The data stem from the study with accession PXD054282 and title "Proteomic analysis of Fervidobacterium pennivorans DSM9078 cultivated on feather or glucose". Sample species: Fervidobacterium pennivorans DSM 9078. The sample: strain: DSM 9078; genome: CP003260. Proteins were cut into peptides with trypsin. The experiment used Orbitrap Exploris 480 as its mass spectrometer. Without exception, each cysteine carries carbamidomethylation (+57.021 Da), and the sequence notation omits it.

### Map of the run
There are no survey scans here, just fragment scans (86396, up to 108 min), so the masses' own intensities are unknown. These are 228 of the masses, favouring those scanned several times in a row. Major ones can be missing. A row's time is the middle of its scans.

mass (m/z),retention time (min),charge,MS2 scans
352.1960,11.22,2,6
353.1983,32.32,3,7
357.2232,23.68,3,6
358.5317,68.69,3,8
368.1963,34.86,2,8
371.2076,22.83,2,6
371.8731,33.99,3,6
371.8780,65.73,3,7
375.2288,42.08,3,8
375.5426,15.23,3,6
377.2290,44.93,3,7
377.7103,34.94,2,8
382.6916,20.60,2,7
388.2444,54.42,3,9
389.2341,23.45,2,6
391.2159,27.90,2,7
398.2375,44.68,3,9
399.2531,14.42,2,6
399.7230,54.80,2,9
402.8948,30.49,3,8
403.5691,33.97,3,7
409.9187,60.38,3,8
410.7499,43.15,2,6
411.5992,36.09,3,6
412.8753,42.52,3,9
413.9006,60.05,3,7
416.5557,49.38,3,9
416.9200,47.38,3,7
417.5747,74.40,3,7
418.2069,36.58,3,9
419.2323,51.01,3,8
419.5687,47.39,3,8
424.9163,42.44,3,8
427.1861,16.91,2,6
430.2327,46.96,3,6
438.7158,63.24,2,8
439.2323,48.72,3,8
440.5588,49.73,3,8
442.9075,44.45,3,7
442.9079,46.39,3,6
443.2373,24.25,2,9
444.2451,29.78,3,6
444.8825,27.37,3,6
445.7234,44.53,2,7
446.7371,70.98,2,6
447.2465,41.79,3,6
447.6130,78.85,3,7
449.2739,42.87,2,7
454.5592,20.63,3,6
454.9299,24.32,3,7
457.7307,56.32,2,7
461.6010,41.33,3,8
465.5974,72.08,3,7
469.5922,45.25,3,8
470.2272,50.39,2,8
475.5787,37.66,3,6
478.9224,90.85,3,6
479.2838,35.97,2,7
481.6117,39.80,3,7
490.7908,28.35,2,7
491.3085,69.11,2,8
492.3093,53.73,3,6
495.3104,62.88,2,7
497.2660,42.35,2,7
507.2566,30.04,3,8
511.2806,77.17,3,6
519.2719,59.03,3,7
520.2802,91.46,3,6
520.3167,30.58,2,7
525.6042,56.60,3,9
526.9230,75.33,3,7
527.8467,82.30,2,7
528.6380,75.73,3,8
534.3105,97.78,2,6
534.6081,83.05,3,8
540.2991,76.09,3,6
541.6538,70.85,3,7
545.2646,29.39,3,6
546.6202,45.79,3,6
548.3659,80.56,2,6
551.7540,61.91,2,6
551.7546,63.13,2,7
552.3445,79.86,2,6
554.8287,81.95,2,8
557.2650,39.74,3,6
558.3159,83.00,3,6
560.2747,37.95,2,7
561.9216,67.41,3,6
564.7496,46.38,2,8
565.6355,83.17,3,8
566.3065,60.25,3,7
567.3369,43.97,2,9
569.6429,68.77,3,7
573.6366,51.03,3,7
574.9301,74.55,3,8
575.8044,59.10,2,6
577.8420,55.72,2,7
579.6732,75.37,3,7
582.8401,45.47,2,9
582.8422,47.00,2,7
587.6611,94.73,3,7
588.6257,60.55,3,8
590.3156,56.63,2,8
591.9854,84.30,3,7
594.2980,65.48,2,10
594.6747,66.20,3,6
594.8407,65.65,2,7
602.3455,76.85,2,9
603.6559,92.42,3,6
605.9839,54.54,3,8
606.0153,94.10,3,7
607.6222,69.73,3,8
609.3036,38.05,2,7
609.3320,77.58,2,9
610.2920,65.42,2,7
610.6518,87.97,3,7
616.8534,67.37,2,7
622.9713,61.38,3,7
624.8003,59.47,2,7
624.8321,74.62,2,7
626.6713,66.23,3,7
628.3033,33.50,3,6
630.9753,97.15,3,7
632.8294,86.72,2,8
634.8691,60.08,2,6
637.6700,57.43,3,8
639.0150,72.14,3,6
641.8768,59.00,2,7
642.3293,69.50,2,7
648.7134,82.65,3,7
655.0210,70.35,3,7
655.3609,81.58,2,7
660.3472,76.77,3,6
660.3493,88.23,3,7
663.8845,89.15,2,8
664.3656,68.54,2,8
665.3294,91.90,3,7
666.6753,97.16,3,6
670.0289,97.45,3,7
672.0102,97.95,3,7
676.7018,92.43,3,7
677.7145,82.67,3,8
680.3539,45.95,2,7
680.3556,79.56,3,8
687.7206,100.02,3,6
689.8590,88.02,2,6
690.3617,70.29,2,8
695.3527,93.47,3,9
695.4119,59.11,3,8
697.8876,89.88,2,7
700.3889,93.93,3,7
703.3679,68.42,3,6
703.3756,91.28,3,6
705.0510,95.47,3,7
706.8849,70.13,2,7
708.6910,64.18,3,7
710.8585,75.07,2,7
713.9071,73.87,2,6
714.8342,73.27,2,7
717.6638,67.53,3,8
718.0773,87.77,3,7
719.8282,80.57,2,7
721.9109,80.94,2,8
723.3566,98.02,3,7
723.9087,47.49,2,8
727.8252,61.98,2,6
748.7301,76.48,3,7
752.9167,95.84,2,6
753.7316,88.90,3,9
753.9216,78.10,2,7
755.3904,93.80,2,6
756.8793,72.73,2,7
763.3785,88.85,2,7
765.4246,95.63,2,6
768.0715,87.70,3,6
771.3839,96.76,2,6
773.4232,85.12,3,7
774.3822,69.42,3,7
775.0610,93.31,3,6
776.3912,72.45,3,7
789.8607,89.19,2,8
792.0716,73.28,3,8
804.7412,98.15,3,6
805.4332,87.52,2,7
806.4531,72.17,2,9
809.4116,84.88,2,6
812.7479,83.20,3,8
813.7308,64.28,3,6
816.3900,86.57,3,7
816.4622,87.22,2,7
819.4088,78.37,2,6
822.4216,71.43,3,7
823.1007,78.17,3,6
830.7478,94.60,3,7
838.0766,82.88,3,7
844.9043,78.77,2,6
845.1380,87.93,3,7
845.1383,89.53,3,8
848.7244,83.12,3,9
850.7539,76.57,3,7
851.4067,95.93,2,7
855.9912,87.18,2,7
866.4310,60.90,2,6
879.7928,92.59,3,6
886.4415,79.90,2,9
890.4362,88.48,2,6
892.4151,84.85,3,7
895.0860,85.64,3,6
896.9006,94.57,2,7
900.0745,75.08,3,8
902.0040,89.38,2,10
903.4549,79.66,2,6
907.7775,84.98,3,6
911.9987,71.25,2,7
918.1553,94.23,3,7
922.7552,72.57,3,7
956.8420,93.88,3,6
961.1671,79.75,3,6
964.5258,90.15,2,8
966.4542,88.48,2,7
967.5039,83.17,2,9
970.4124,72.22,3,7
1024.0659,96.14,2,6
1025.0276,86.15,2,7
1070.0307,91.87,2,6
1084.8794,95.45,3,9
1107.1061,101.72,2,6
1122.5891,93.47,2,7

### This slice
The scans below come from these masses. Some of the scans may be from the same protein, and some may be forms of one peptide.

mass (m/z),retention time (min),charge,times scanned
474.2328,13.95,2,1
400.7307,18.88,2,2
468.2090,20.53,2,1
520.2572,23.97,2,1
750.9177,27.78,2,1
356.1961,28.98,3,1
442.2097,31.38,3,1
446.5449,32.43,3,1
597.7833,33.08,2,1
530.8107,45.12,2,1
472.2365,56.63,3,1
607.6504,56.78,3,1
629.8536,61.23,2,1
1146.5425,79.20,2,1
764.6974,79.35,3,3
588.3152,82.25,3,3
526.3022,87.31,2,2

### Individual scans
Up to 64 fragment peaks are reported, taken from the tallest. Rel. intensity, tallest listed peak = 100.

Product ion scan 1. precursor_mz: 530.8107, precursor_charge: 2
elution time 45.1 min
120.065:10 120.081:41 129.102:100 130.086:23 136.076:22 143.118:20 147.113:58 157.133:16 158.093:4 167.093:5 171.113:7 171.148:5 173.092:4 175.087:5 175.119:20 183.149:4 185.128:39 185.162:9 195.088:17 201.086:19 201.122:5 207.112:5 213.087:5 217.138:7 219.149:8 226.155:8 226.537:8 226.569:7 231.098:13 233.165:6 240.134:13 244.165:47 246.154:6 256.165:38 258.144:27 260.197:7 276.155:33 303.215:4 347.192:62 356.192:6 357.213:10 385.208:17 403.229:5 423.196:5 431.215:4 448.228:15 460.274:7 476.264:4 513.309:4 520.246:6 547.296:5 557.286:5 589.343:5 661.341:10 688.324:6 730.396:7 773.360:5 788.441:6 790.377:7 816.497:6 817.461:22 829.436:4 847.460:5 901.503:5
Peptide: HGPIALLDPK, 0.99
From: Glutamine--fructose-6-phosphate aminotransferase [isomerizing] (glmS, H9UCB6)
Interpreted peaks: 129.102: y1-H2O, 130.086: y1-NH3, 147.113: y1, 167.093: a2, 195.088: b2, 226.155: y2-H2O, 244.165: y2, 476.264: b5, 589.343: b6, 817.461: b8

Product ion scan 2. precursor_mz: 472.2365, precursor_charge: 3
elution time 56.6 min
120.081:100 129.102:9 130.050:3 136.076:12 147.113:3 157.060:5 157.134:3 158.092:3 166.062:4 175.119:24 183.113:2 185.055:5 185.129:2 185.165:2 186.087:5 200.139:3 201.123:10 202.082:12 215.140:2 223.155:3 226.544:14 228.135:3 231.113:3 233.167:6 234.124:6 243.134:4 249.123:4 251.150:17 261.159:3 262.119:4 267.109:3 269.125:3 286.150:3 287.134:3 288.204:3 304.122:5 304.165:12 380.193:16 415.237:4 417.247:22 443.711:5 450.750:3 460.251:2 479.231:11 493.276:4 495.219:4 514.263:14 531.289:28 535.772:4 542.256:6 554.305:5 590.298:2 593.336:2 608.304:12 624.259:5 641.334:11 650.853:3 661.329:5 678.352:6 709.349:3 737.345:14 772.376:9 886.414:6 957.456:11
Peptide: LHELDEFNLER, 0.99
From: Glutamine--fructose-6-phosphate aminotransferase [isomerizing] (glmS, H9UCB6)
Interpreted peaks: 120.081: immonium F, 158.092: y1-NH3, 175.119: y1, 200.139: NL-CO internal, 215.140: EL-CO internal, 223.155: a2, 228.135: NL internal, 234.124: FN-CO internal, 243.134: EL internal, 251.150: b2, 262.119: FN internal, 267.109: HE internal, 286.150: y2-H2O, 287.134: y2-NH3, 304.165: y2, 380.193: b3, 417.247: y3, 493.276: b4, 495.219: HELD internal, 514.263: y4-NH3, 531.289: y4, 590.298: b5-H2O, 608.304: b5, 661.329: y5-NH3, 678.352: y5, 709.349: a6, 737.345: b6

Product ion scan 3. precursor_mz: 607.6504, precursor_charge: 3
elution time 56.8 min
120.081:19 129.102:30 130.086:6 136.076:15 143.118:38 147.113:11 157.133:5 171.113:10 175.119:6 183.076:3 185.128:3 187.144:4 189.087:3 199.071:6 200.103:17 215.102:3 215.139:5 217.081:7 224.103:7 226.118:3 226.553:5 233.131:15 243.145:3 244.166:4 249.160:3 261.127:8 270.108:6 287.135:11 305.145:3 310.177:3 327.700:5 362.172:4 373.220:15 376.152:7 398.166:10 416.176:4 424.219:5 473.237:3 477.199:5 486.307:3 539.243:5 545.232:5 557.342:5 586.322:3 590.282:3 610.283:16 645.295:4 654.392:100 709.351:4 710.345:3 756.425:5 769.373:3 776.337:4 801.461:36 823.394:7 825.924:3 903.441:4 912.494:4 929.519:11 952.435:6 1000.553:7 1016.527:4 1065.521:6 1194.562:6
Peptide: GIITNKEIENVADNYK, 0.99
From: Glutamine--fructose-6-phosphate aminotransferase [isomerizing] (glmS, H9UCB6)
Interpreted peaks: 129.102: y1-H2O, 130.086: y1-NH3, 136.076: immonium Y, 143.118: a2, 147.113: y1, 171.113: b2, 310.177: y2, 424.219: y3, 473.237: TNKE internal, 539.243: y4, 610.283: y5, 709.351: y6, 710.345: y12-NH3^2+, 756.425: b7, 769.373: y13^2+, 823.394: y7, 825.924: y14^2+, 952.435: y8, 1065.521: y9, 1194.562: y10

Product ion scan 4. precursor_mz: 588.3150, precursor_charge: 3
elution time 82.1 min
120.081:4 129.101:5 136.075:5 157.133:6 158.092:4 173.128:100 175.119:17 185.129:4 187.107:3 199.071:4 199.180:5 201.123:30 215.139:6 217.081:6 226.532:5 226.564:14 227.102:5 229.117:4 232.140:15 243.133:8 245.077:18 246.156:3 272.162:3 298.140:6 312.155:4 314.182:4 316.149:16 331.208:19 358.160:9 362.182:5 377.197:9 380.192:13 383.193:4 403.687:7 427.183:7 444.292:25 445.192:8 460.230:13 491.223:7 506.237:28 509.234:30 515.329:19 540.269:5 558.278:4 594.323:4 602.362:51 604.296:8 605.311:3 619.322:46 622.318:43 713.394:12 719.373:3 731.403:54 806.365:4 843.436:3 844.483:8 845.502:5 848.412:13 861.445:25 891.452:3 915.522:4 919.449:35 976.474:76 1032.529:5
Peptide: EIHEIPEAIESALVGR, 0.99
From: Glutamine--fructose-6-phosphate aminotransferase [isomerizing] (glmS, H9UCB6)
Interpreted peaks: 157.133: AI-CO internal, 158.092: y1-NH3, 175.119: y1, 185.129: AI internal, 199.071: ES-H2O internal, 215.139: a2, 217.081: ES internal, 227.102: PE internal, 232.140: y2, 243.133: b2, 298.140: PEA internal, 314.182: y3-NH3, 331.208: y3, 362.182: b3-H2O, 380.192: b3, 444.292: y4, 460.230: b8^2+, 491.223: b4-H2O, 509.234: b4, 515.329: y5, 540.269: PEAIE internal, 594.323: a5, 602.362: y6, 622.318: b5, 713.394: y7-H2O, 719.373: b6, 731.403: y7, 844.483: y8, 848.412: b7, 891.452: a8, 915.522: y9, 919.449: b8, 1032.529: b9
Probable second peptide in the scan: SLDELIEMAR, charge 2, m/z 588.80; its peaks: 201.123: b2, 246.156: y2, 316.149: b3, 377.197: y3, 445.192: b4, 506.237: y4, 558.278: b5, 619.322: y5, 861.445: y7, 976.474: y8

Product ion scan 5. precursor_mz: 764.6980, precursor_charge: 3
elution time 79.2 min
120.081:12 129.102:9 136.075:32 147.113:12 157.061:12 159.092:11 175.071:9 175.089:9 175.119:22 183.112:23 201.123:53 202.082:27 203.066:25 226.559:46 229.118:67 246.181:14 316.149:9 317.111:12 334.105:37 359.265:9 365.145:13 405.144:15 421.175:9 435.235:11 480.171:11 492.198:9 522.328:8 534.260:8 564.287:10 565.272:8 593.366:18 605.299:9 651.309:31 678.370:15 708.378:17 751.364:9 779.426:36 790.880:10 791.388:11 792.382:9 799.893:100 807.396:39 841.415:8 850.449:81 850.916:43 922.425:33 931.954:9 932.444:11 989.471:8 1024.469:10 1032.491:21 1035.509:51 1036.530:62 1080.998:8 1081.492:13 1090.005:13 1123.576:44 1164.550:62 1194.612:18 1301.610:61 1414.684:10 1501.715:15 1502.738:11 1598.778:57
Peptide: IDSNYTPSLHELDEFNLER, 0.99
From: Glutamine--fructose-6-phosphate aminotransferase [isomerizing] (glmS, H9UCB6)
Interpreted peaks: 120.081: immonium F, 136.075: immonium Y, 175.119: y1, 201.123: a2, 202.082: SN internal, 229.118: b2, 316.149: b3, 317.111: DSN internal, 365.145: SNY internal, 435.235: PSLH internal, 480.171: DSNY internal, 651.309: y10^2+, 751.364: y12^2+, 790.880: y13-H2O^2+, 791.388: y13-H2O^2+ iso1, 799.893: y13^2+, 807.396: y6, 841.415: y14-H2O^2+, 922.425: y7, 931.954: y15^2+, 1032.491: y17^2+, 1035.509: y8, 1080.998: y18-H2O^2+, 1081.492: y18-NH3^2+, 1090.005: y18^2+, 1164.550: y9, 1301.610: y10, 1414.684: y11, 1501.715: y12, 1598.778: y13
Probable second peptide in the scan: SDMASWAADAYIVK, charge 2, m/z 764.36; its peaks: 147.113: y1, 203.066: b2, 246.181: y2, 334.105: b3, 359.265: y3, 405.144: b4, 522.328: y4, 593.366: y5, 779.426: y7, 1123.576: y10, 1194.612: y11

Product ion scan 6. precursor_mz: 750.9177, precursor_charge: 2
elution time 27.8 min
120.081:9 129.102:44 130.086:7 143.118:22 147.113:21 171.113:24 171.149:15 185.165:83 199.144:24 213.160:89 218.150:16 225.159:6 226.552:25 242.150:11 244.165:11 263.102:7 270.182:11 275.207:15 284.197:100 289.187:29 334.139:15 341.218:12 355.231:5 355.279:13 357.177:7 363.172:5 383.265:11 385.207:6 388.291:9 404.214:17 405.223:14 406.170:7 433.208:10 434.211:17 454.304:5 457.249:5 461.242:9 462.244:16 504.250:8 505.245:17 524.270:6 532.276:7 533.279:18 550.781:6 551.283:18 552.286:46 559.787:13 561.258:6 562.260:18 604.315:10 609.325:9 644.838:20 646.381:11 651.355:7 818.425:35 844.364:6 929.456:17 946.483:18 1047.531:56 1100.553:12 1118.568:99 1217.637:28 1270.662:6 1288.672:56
Peptide: IVAVATQGDEEIKK, 0.99
From: Glutamine--fructose-6-phosphate aminotransferase [isomerizing] (glmS, H9UCB6)
Interpreted peaks: 129.102: y1-H2O, 130.086: y1-NH3, 143.118: VA-CO internal, 147.113: y1, 171.113: VA internal, 185.165: a2, 213.160: b2, 242.150: AVA internal, 270.182: VAV internal, 275.207: y2, 284.197: b3, 341.218: VAVA internal, 383.265: b4, 388.291: y3, 454.304: b5, 524.270: y9^2+, 550.781: y10-H2O^2+, 559.787: y10^2+, 609.325: y11^2+, 644.838: y12^2+, 646.381: y5, 818.425: y7, 929.456: y8-NH3, 946.483: y8, 1047.531: y9, 1100.553: y10-H2O, 1118.568: y10, 1217.637: y11, 1270.662: y12-H2O, 1288.672: y12

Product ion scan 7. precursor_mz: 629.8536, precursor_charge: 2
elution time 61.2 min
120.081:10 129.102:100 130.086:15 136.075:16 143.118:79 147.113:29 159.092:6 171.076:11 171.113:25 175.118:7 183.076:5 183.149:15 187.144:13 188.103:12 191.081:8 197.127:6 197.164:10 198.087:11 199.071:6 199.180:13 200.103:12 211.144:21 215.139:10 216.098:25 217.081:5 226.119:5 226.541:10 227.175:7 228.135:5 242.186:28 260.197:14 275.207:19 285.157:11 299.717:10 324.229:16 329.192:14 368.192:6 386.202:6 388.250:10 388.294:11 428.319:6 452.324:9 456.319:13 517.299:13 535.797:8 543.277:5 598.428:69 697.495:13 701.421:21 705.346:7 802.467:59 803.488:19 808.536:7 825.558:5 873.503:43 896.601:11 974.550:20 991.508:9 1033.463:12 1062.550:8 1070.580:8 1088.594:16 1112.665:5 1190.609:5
Peptide: GINTATALEGALK, 0.99
From: Glutamine--fructose-6-phosphate aminotransferase [isomerizing] (glmS, H9UCB6)
Interpreted peaks: 129.102: y1-H2O, 130.086: y1-NH3, 143.118: a2, 147.113: y1, 171.113: b2, 242.186: y2-H2O, 260.197: y2, 285.157: b3, 368.192: b4-H2O, 386.202: b4, 517.299: y5, 535.797: y11-H2O^2+, 701.421: y7, 802.467: y8, 873.503: y9, 974.550: y10, 1070.580: y11-H2O, 1088.594: y11

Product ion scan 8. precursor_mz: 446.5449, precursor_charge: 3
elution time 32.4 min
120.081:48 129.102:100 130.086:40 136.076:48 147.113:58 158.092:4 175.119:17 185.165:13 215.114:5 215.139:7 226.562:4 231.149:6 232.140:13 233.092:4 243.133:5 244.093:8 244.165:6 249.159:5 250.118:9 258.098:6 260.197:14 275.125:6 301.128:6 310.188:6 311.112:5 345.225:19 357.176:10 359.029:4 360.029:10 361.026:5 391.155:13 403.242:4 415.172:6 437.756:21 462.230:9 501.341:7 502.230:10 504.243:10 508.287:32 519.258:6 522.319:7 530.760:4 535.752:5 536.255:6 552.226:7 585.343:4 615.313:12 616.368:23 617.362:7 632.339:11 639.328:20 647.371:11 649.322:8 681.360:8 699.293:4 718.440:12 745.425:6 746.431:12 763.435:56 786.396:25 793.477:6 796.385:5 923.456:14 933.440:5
Peptide: NYHHFMYIGR, 0.99
From: Glutamine--fructose-6-phosphate aminotransferase [isomerizing] (glmS, H9UCB6)
Interpreted peaks: 120.081: immonium F, 136.076: immonium Y, 158.092: y1-NH3, 175.119: y1, 215.114: y2-NH3, 232.140: y2, 250.118: a2, 345.225: y3, 415.172: b3, 462.230: y7^2+, 508.287: y4, 530.760: y8^2+, 552.226: b4, 639.328: y5, 699.293: b5, 786.396: y6, 923.456: y7
Probable second peptide in the scan: KFDQLLK, charge 2, m/z 446.27; its peaks: 147.113: y1, 260.197: y2, 501.341: y4, 519.258: b4, 616.368: y5, 632.339: b5, 745.425: b6, 763.435: y6

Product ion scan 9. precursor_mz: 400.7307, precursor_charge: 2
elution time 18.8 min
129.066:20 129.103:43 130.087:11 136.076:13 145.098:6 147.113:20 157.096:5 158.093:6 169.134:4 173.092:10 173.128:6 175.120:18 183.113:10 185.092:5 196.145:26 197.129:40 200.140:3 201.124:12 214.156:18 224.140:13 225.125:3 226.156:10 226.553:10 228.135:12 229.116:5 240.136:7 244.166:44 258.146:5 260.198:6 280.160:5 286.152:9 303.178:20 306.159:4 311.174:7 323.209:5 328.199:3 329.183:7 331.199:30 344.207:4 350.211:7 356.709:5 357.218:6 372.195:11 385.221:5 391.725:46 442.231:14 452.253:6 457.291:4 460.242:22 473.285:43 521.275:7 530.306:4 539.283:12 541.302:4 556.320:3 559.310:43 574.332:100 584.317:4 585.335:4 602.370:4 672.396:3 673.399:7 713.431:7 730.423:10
Peptide: QIVESPK, 0.99
From: Glutamine--fructose-6-phosphate aminotransferase [isomerizing] (glmS, H9UCB6)
Interpreted peaks: 129.103: y1-H2O, 130.087: y1-NH3, 147.113: y1, 214.156: a2, 224.140: b2-H2O, 225.125: b2-NH3, 226.156: y2-H2O, 244.166: y2, 280.160: y5^2+, 323.209: b3-H2O, 331.199: y3, 391.725: precursor-H2O^2+, 442.231: y4-H2O, 452.253: b4-H2O, 460.242: y4, 539.283: b5-H2O, 541.302: y5-H2O, 559.310: y5, 672.396: y6

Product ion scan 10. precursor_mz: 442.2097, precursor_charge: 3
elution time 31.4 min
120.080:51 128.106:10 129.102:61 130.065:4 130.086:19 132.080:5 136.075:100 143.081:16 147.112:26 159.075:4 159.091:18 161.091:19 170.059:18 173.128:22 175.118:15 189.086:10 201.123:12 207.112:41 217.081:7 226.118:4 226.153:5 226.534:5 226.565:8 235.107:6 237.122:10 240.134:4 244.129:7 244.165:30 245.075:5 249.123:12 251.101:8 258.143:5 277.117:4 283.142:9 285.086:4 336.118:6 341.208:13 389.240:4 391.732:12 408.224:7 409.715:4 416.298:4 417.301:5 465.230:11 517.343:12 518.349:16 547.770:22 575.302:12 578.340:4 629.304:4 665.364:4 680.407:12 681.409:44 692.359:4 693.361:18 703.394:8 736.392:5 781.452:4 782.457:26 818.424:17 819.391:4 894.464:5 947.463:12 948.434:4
Peptide: WDESAAEKGGFK, 0.90
From: Glutamine--fructose-6-phosphate aminotransferase [isomerizing] (glmS, H9UCB6)
Interpreted peaks: 120.080: immonium F, 129.102: y1-H2O, 130.086: y1-NH3, 147.112: y1, 159.091: immonium W, 408.224: y4, 665.364: y6, 736.392: y7, 894.464: y9

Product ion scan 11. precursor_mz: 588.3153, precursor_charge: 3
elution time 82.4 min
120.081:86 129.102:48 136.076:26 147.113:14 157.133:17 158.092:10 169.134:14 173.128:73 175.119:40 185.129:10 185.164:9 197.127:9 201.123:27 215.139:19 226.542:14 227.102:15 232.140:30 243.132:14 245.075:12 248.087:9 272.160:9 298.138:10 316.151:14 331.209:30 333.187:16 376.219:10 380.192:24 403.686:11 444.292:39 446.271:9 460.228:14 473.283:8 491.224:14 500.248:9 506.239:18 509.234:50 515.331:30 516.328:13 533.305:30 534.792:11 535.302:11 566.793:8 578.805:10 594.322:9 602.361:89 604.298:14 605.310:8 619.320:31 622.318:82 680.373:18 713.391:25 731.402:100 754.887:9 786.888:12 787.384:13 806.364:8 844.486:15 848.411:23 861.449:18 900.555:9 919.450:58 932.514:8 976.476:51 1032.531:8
Same precursor as scan 4 and at about the same time. Recurring here: that scan's y1, y2, y3, y4, y5, y6, y7 and y8.
Peptide: EIHEIPEAIESALVGR, 0.99
From: Glutamine--fructose-6-phosphate aminotransferase [isomerizing] (glmS, H9UCB6)
Interpreted peaks: 157.133: AI-CO internal, 158.092: y1-NH3, 175.119: y1, 185.129: AI internal, 215.139: a2, 227.102: PE internal, 232.140: y2, 243.132: b2, 272.160: SAL internal, 298.138: PEA internal, 331.209: y3, 380.192: b3, 444.292: y4, 460.228: b8^2+, 491.224: b4-H2O, 509.234: b4, 515.331: y5, 594.322: a5, 602.361: y6, 622.318: b5, 713.391: y7-H2O, 731.402: y7, 844.486: y8, 848.411: b7, 919.450: b8, 1032.531: b9
Probable second peptide in the scan: SLDELIEMAR, charge 2, m/z 588.80; its peaks: 201.123: b2, 316.151: b3, 506.239: y4, 619.320: y5, 861.449: y7, 976.476: y8

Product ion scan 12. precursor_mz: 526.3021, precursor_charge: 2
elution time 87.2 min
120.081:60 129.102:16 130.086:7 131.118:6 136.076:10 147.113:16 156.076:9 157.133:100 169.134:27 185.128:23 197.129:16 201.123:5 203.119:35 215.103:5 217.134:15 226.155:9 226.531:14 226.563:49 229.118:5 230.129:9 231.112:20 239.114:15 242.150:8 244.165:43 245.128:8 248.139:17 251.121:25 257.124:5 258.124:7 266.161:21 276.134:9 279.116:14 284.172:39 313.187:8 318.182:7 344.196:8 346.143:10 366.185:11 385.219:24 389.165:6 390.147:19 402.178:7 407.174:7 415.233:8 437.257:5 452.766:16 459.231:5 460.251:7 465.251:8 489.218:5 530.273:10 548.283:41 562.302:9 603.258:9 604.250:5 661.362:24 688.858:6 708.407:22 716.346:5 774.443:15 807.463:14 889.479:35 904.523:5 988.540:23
Peptide: FPVFAFVPK, 0.99
From: Glutamine--fructose-6-phosphate aminotransferase [isomerizing] (glmS, H9UCB6)
Interpreted peaks: 120.081: immonium F, 129.102: y1-H2O, 130.086: y1-NH3, 147.113: y1, 217.134: a2, 226.155: y2-H2O, 244.165: y2, 245.128: b2, 318.182: VFA internal, 344.196: b3, 415.233: PVFA internal, 452.766: y8^2+, 465.251: VFAF internal, 562.302: b5, 708.407: y6, 904.523: y8
Probable second peptide in the scan: ALQFMVDLIYTHK, charge 3, m/z 526.95; its peaks: 185.128: b2, 284.172: y2, 313.187: b3, 385.219: y3, 548.283: y4, 661.362: y5, 889.479: y7, 988.540: y8

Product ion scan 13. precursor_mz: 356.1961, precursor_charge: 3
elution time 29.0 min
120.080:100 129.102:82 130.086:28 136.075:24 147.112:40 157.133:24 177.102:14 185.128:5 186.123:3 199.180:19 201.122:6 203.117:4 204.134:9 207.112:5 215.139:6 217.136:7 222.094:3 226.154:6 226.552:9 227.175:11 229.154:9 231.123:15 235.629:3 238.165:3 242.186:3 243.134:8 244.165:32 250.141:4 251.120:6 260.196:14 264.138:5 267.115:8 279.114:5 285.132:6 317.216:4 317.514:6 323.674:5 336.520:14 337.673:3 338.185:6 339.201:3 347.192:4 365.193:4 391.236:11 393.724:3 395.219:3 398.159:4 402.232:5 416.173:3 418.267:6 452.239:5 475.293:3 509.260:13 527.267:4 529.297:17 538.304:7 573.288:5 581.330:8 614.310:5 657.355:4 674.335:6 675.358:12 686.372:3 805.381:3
Peptide: GGFKHFMLK selected as M+2, 0.99
From: Glutamine--fructose-6-phosphate aminotransferase [isomerizing] (glmS, H9UCB6)
Interpreted peaks: 120.080: immonium F, 129.102: y1-H2O, 130.086: y1-NH3, 147.112: y1, 242.186: y2-H2O, 260.196: y2, 264.138: b5^2+, 317.514: y7^3+, 336.520: y8^3+, 337.673: b6^2+, 338.185: y5^2+, 391.236: y3, 402.232: y6^2+, 416.173: HFM internal, 509.260: b5-H2O, 527.267: b5, 538.304: y4, 674.335: b6, 675.358: y5, 805.381: b7

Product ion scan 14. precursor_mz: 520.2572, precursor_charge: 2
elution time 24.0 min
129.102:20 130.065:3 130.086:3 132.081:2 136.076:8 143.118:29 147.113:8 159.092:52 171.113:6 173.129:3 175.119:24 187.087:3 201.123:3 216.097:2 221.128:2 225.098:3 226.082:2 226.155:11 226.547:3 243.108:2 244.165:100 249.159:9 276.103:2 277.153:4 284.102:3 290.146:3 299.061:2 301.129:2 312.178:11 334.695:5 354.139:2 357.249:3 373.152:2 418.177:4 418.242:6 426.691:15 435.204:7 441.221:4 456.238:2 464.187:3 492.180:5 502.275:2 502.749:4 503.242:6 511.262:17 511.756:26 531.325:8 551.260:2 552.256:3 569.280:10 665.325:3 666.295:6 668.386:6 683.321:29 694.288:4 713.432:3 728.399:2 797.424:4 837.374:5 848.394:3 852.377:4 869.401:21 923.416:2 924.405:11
Peptide: GLWNQEHR, 0.99
From: Glutamine--fructose-6-phosphate aminotransferase [isomerizing] (glmS, H9UCB6)
Interpreted peaks: 143.118: a2, 159.092: immonium W, 171.113: b2, 175.119: y1, 312.178: y2, 426.691: y6-NH3^2+, 435.204: y6^2+, 441.221: y3, 552.256: y4-NH3, 569.280: y4, 666.295: y5-NH3, 683.321: y5, 852.377: y6-NH3, 869.401: y6

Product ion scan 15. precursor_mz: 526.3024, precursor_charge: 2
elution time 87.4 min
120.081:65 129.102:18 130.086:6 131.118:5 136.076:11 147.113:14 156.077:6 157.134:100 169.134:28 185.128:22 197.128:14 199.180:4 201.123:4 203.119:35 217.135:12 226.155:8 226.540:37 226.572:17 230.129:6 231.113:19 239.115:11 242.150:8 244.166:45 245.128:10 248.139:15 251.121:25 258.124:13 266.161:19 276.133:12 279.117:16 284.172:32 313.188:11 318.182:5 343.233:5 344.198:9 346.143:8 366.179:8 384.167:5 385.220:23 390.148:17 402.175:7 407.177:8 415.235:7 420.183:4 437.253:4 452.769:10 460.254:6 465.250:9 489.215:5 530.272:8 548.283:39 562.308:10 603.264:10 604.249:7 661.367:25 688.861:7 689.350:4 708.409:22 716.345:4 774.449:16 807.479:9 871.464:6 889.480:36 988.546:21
The same precursor as scan 12 and at about the same time. Recurring here: scan 12's b2, b3, b5, y1, y2, y6 and y8^2+.
Peptide: FPVFAFVPK, 0.99
From: Glutamine--fructose-6-phosphate aminotransferase [isomerizing] (glmS, H9UCB6)
Interpreted peaks: 120.081: immonium F, 129.102: y1-H2O, 130.086: y1-NH3, 147.113: y1, 217.135: a2, 226.155: y2-H2O, 244.166: y2, 245.128: b2, 318.182: VFA internal, 343.233: y3, 344.198: b3, 366.179: FAF internal, 415.235: PVFA internal, 452.769: y8^2+, 465.250: VFAF internal, 562.308: b5, 708.409: y6, 807.479: y7
Probable second peptide in the scan: ALQFMVDLIYTHK, charge 3, m/z 526.95; its peaks: 185.128: b2, 284.172: y2, 313.188: b3, 385.220: y3, 460.254: b4, 548.283: y4, 661.367: y5, 774.449: y6, 889.480: y7, 988.546: y8

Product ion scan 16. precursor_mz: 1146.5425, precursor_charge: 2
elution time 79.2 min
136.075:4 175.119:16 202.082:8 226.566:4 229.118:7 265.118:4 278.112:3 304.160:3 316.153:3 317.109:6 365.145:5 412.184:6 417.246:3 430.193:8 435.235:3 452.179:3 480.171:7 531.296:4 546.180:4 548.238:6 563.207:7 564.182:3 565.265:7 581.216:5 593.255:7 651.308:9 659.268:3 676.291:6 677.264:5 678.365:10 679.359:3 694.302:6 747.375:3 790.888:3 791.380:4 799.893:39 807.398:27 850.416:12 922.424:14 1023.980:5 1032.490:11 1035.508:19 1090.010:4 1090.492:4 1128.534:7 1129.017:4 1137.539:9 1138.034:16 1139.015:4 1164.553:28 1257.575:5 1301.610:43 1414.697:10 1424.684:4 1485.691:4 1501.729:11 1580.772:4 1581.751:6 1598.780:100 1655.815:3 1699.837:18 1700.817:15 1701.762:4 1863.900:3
Same neutral mass as scan 5, in a different charge state and at about the same time. The peaks in common include that scan's y10, y10^2+, y11, y12, y13, y13^2+, y17^2+ and y18^2+.
Peptide: IDSNYTPSLHELDEFNLER, 0.99
From: Glutamine--fructose-6-phosphate aminotransferase [isomerizing] (glmS, H9UCB6)
Interpreted peaks: 136.075: immonium Y, 175.119: y1, 202.082: SN internal, 229.118: b2, 265.118: YT internal, 278.112: NY internal, 304.160: y2, 316.153: b3, 317.109: DSN internal, 365.145: SNY internal, 412.184: b4-H2O, 417.246: y3, 430.193: b4, 435.235: PSLH internal, 480.171: DSNY internal, 531.296: y4, 565.265: a5, 593.255: b5, 651.308: y10^2+, 676.291: b6-H2O, 678.365: y5, 694.302: b6, 790.888: y13-H2O^2+, 791.380: y13-NH3^2+, 799.893: y13^2+, 807.398: y6, 850.416: y14^2+, 922.424: y7, 1023.980: y17-NH3^2+, 1032.490: y17^2+, 1035.508: y8, 1090.010: y18^2+, 1128.534: b10, 1137.539: precursor-H2O^2+, 1138.034: precursor-NH3^2+, 1164.553: y9, 1257.575: b11, 1301.610: y10, 1414.697: y11, 1485.691: b13, 1501.729: y12, 1580.772: y13-H2O, 1581.751: y13-NH3, 1598.780: y13, 1699.837: y14

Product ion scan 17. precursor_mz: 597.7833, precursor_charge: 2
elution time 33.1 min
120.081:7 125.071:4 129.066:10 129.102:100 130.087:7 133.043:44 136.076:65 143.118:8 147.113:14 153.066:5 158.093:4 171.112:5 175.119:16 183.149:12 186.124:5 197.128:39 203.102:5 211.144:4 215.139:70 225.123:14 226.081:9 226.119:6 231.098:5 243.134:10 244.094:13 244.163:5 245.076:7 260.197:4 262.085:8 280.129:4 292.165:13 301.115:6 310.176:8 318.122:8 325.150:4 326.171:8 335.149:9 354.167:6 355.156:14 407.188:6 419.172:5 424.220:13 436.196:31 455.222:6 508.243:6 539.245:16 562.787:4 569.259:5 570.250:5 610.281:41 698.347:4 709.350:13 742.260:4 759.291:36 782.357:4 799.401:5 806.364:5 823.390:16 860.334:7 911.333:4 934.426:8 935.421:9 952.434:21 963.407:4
Compared with scan 3, this peptide measures about 626.38 Da lighter. Recurring here: scan 3's y1, y2, y3, y4, y5, y6, y7 and y8.
Peptide: EIENVADNYK, 0.99
From: Glutamine--fructose-6-phosphate aminotransferase [isomerizing] (glmS, H9UCB6)
Interpreted peaks: 129.102: y1-H2O, 130.087: y1-NH3, 136.076: immonium Y, 147.113: y1, 215.139: a2, 225.123: b2-H2O, 243.134: b2, 292.165: y2-H2O, 301.115: ADN internal, 310.176: y2, 354.167: b3-H2O, 407.188: y3-NH3, 424.220: y3, 539.245: y4, 610.281: y5, 709.350: y6, 806.364: y7-NH3, 823.390: y7, 934.426: y8-H2O, 952.434: y8

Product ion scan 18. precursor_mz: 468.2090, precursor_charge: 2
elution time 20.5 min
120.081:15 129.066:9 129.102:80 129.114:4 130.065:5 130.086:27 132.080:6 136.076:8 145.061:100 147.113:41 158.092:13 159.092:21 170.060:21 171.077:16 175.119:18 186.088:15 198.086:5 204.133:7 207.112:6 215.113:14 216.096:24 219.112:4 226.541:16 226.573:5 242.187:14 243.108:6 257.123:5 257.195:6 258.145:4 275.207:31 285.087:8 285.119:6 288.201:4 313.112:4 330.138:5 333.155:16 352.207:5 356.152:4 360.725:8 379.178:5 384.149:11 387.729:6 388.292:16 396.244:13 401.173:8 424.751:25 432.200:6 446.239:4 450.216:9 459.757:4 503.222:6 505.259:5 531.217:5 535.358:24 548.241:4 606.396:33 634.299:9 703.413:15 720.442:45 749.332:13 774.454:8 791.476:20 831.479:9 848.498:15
Peptide: WDESAAEK, 0.90
From: Glutamine--fructose-6-phosphate aminotransferase [isomerizing] (glmS, H9UCB6)
Interpreted peaks: 129.102: y1-H2O, 130.086: y1-NH3, 147.113: y1, 159.092: immonium W, 258.145: y2-H2O, 505.259: y5, 634.299: y6, 749.332: y7

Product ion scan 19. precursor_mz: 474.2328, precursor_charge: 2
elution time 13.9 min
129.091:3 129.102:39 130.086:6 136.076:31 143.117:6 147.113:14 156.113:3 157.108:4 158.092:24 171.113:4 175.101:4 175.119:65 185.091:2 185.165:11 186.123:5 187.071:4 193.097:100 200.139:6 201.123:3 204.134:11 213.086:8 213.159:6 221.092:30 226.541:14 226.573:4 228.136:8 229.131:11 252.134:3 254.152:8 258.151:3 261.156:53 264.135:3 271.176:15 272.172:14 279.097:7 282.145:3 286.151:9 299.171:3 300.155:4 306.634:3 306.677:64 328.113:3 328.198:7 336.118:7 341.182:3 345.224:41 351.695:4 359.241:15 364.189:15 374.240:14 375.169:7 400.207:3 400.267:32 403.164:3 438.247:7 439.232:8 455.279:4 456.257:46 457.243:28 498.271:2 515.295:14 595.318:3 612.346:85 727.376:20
Peptide: GYDPDKPR, 0.99
From: Glutamine--fructose-6-phosphate aminotransferase [isomerizing] (glmS, H9UCB6)
Interpreted peaks: 136.076: immonium Y, 157.108: y1-H2O, 158.092: y1-NH3, 175.119: y1, 185.091: DP-CO internal, 193.097: a2, 213.086: DP internal, 221.092: b2, 258.151: y4^2+, 272.172: y2, 279.097: YD internal, 306.677: y5^2+, 328.113: DPD internal, 336.118: b3, 341.182: PDK internal, 364.189: y6^2+, 400.267: y3, 498.271: y4-NH3, 515.295: y4, 595.318: y5-NH3, 612.346: y5, 727.376: y6

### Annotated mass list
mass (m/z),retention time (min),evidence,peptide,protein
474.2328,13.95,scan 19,GYDPDKPR,glmS
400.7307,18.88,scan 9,QIVESPK,glmS
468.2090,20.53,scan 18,WDESAAEK,glmS
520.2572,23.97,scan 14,GLWNQEHR,glmS
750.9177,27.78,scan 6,IVAVATQGDEEIKK,glmS
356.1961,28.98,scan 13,GGFKHFMLK selected as M+2,glmS
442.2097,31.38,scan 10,WDESAAEKGGFK,glmS
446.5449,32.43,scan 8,NYHHFMYIGR,glmS
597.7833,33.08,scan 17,EIENVADNYK,glmS
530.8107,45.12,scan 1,HGPIALLDPK,glmS
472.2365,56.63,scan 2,LHELDEFNLER,glmS
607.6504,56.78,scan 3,GIITNKEIENVADNYK,glmS
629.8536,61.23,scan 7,GINTATALEGALK,glmS
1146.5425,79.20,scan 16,IDSNYTPSLHELDEFNLER,glmS
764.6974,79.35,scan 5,IDSNYTPSLHELDEFNLER,glmS
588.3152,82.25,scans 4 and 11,EIHEIPEAIESALVGR,glmS
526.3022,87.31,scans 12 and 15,FPVFAFVPK,glmS

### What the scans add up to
- Scans 1, 2, 3, 4, 5, 6, 7, 8, 9, 10, 11, 12, 13, 14, 15, 16, 17, 18 and 19: 16 peptides of Glutamine--fructose-6-phosphate aminotransferase [isomerizing] (glmS, H9UCB6). These scans cover residues 237-288, 420-427, 432-438, 442-480, 499-517, 538-551 and 587-594 of its 603 residues.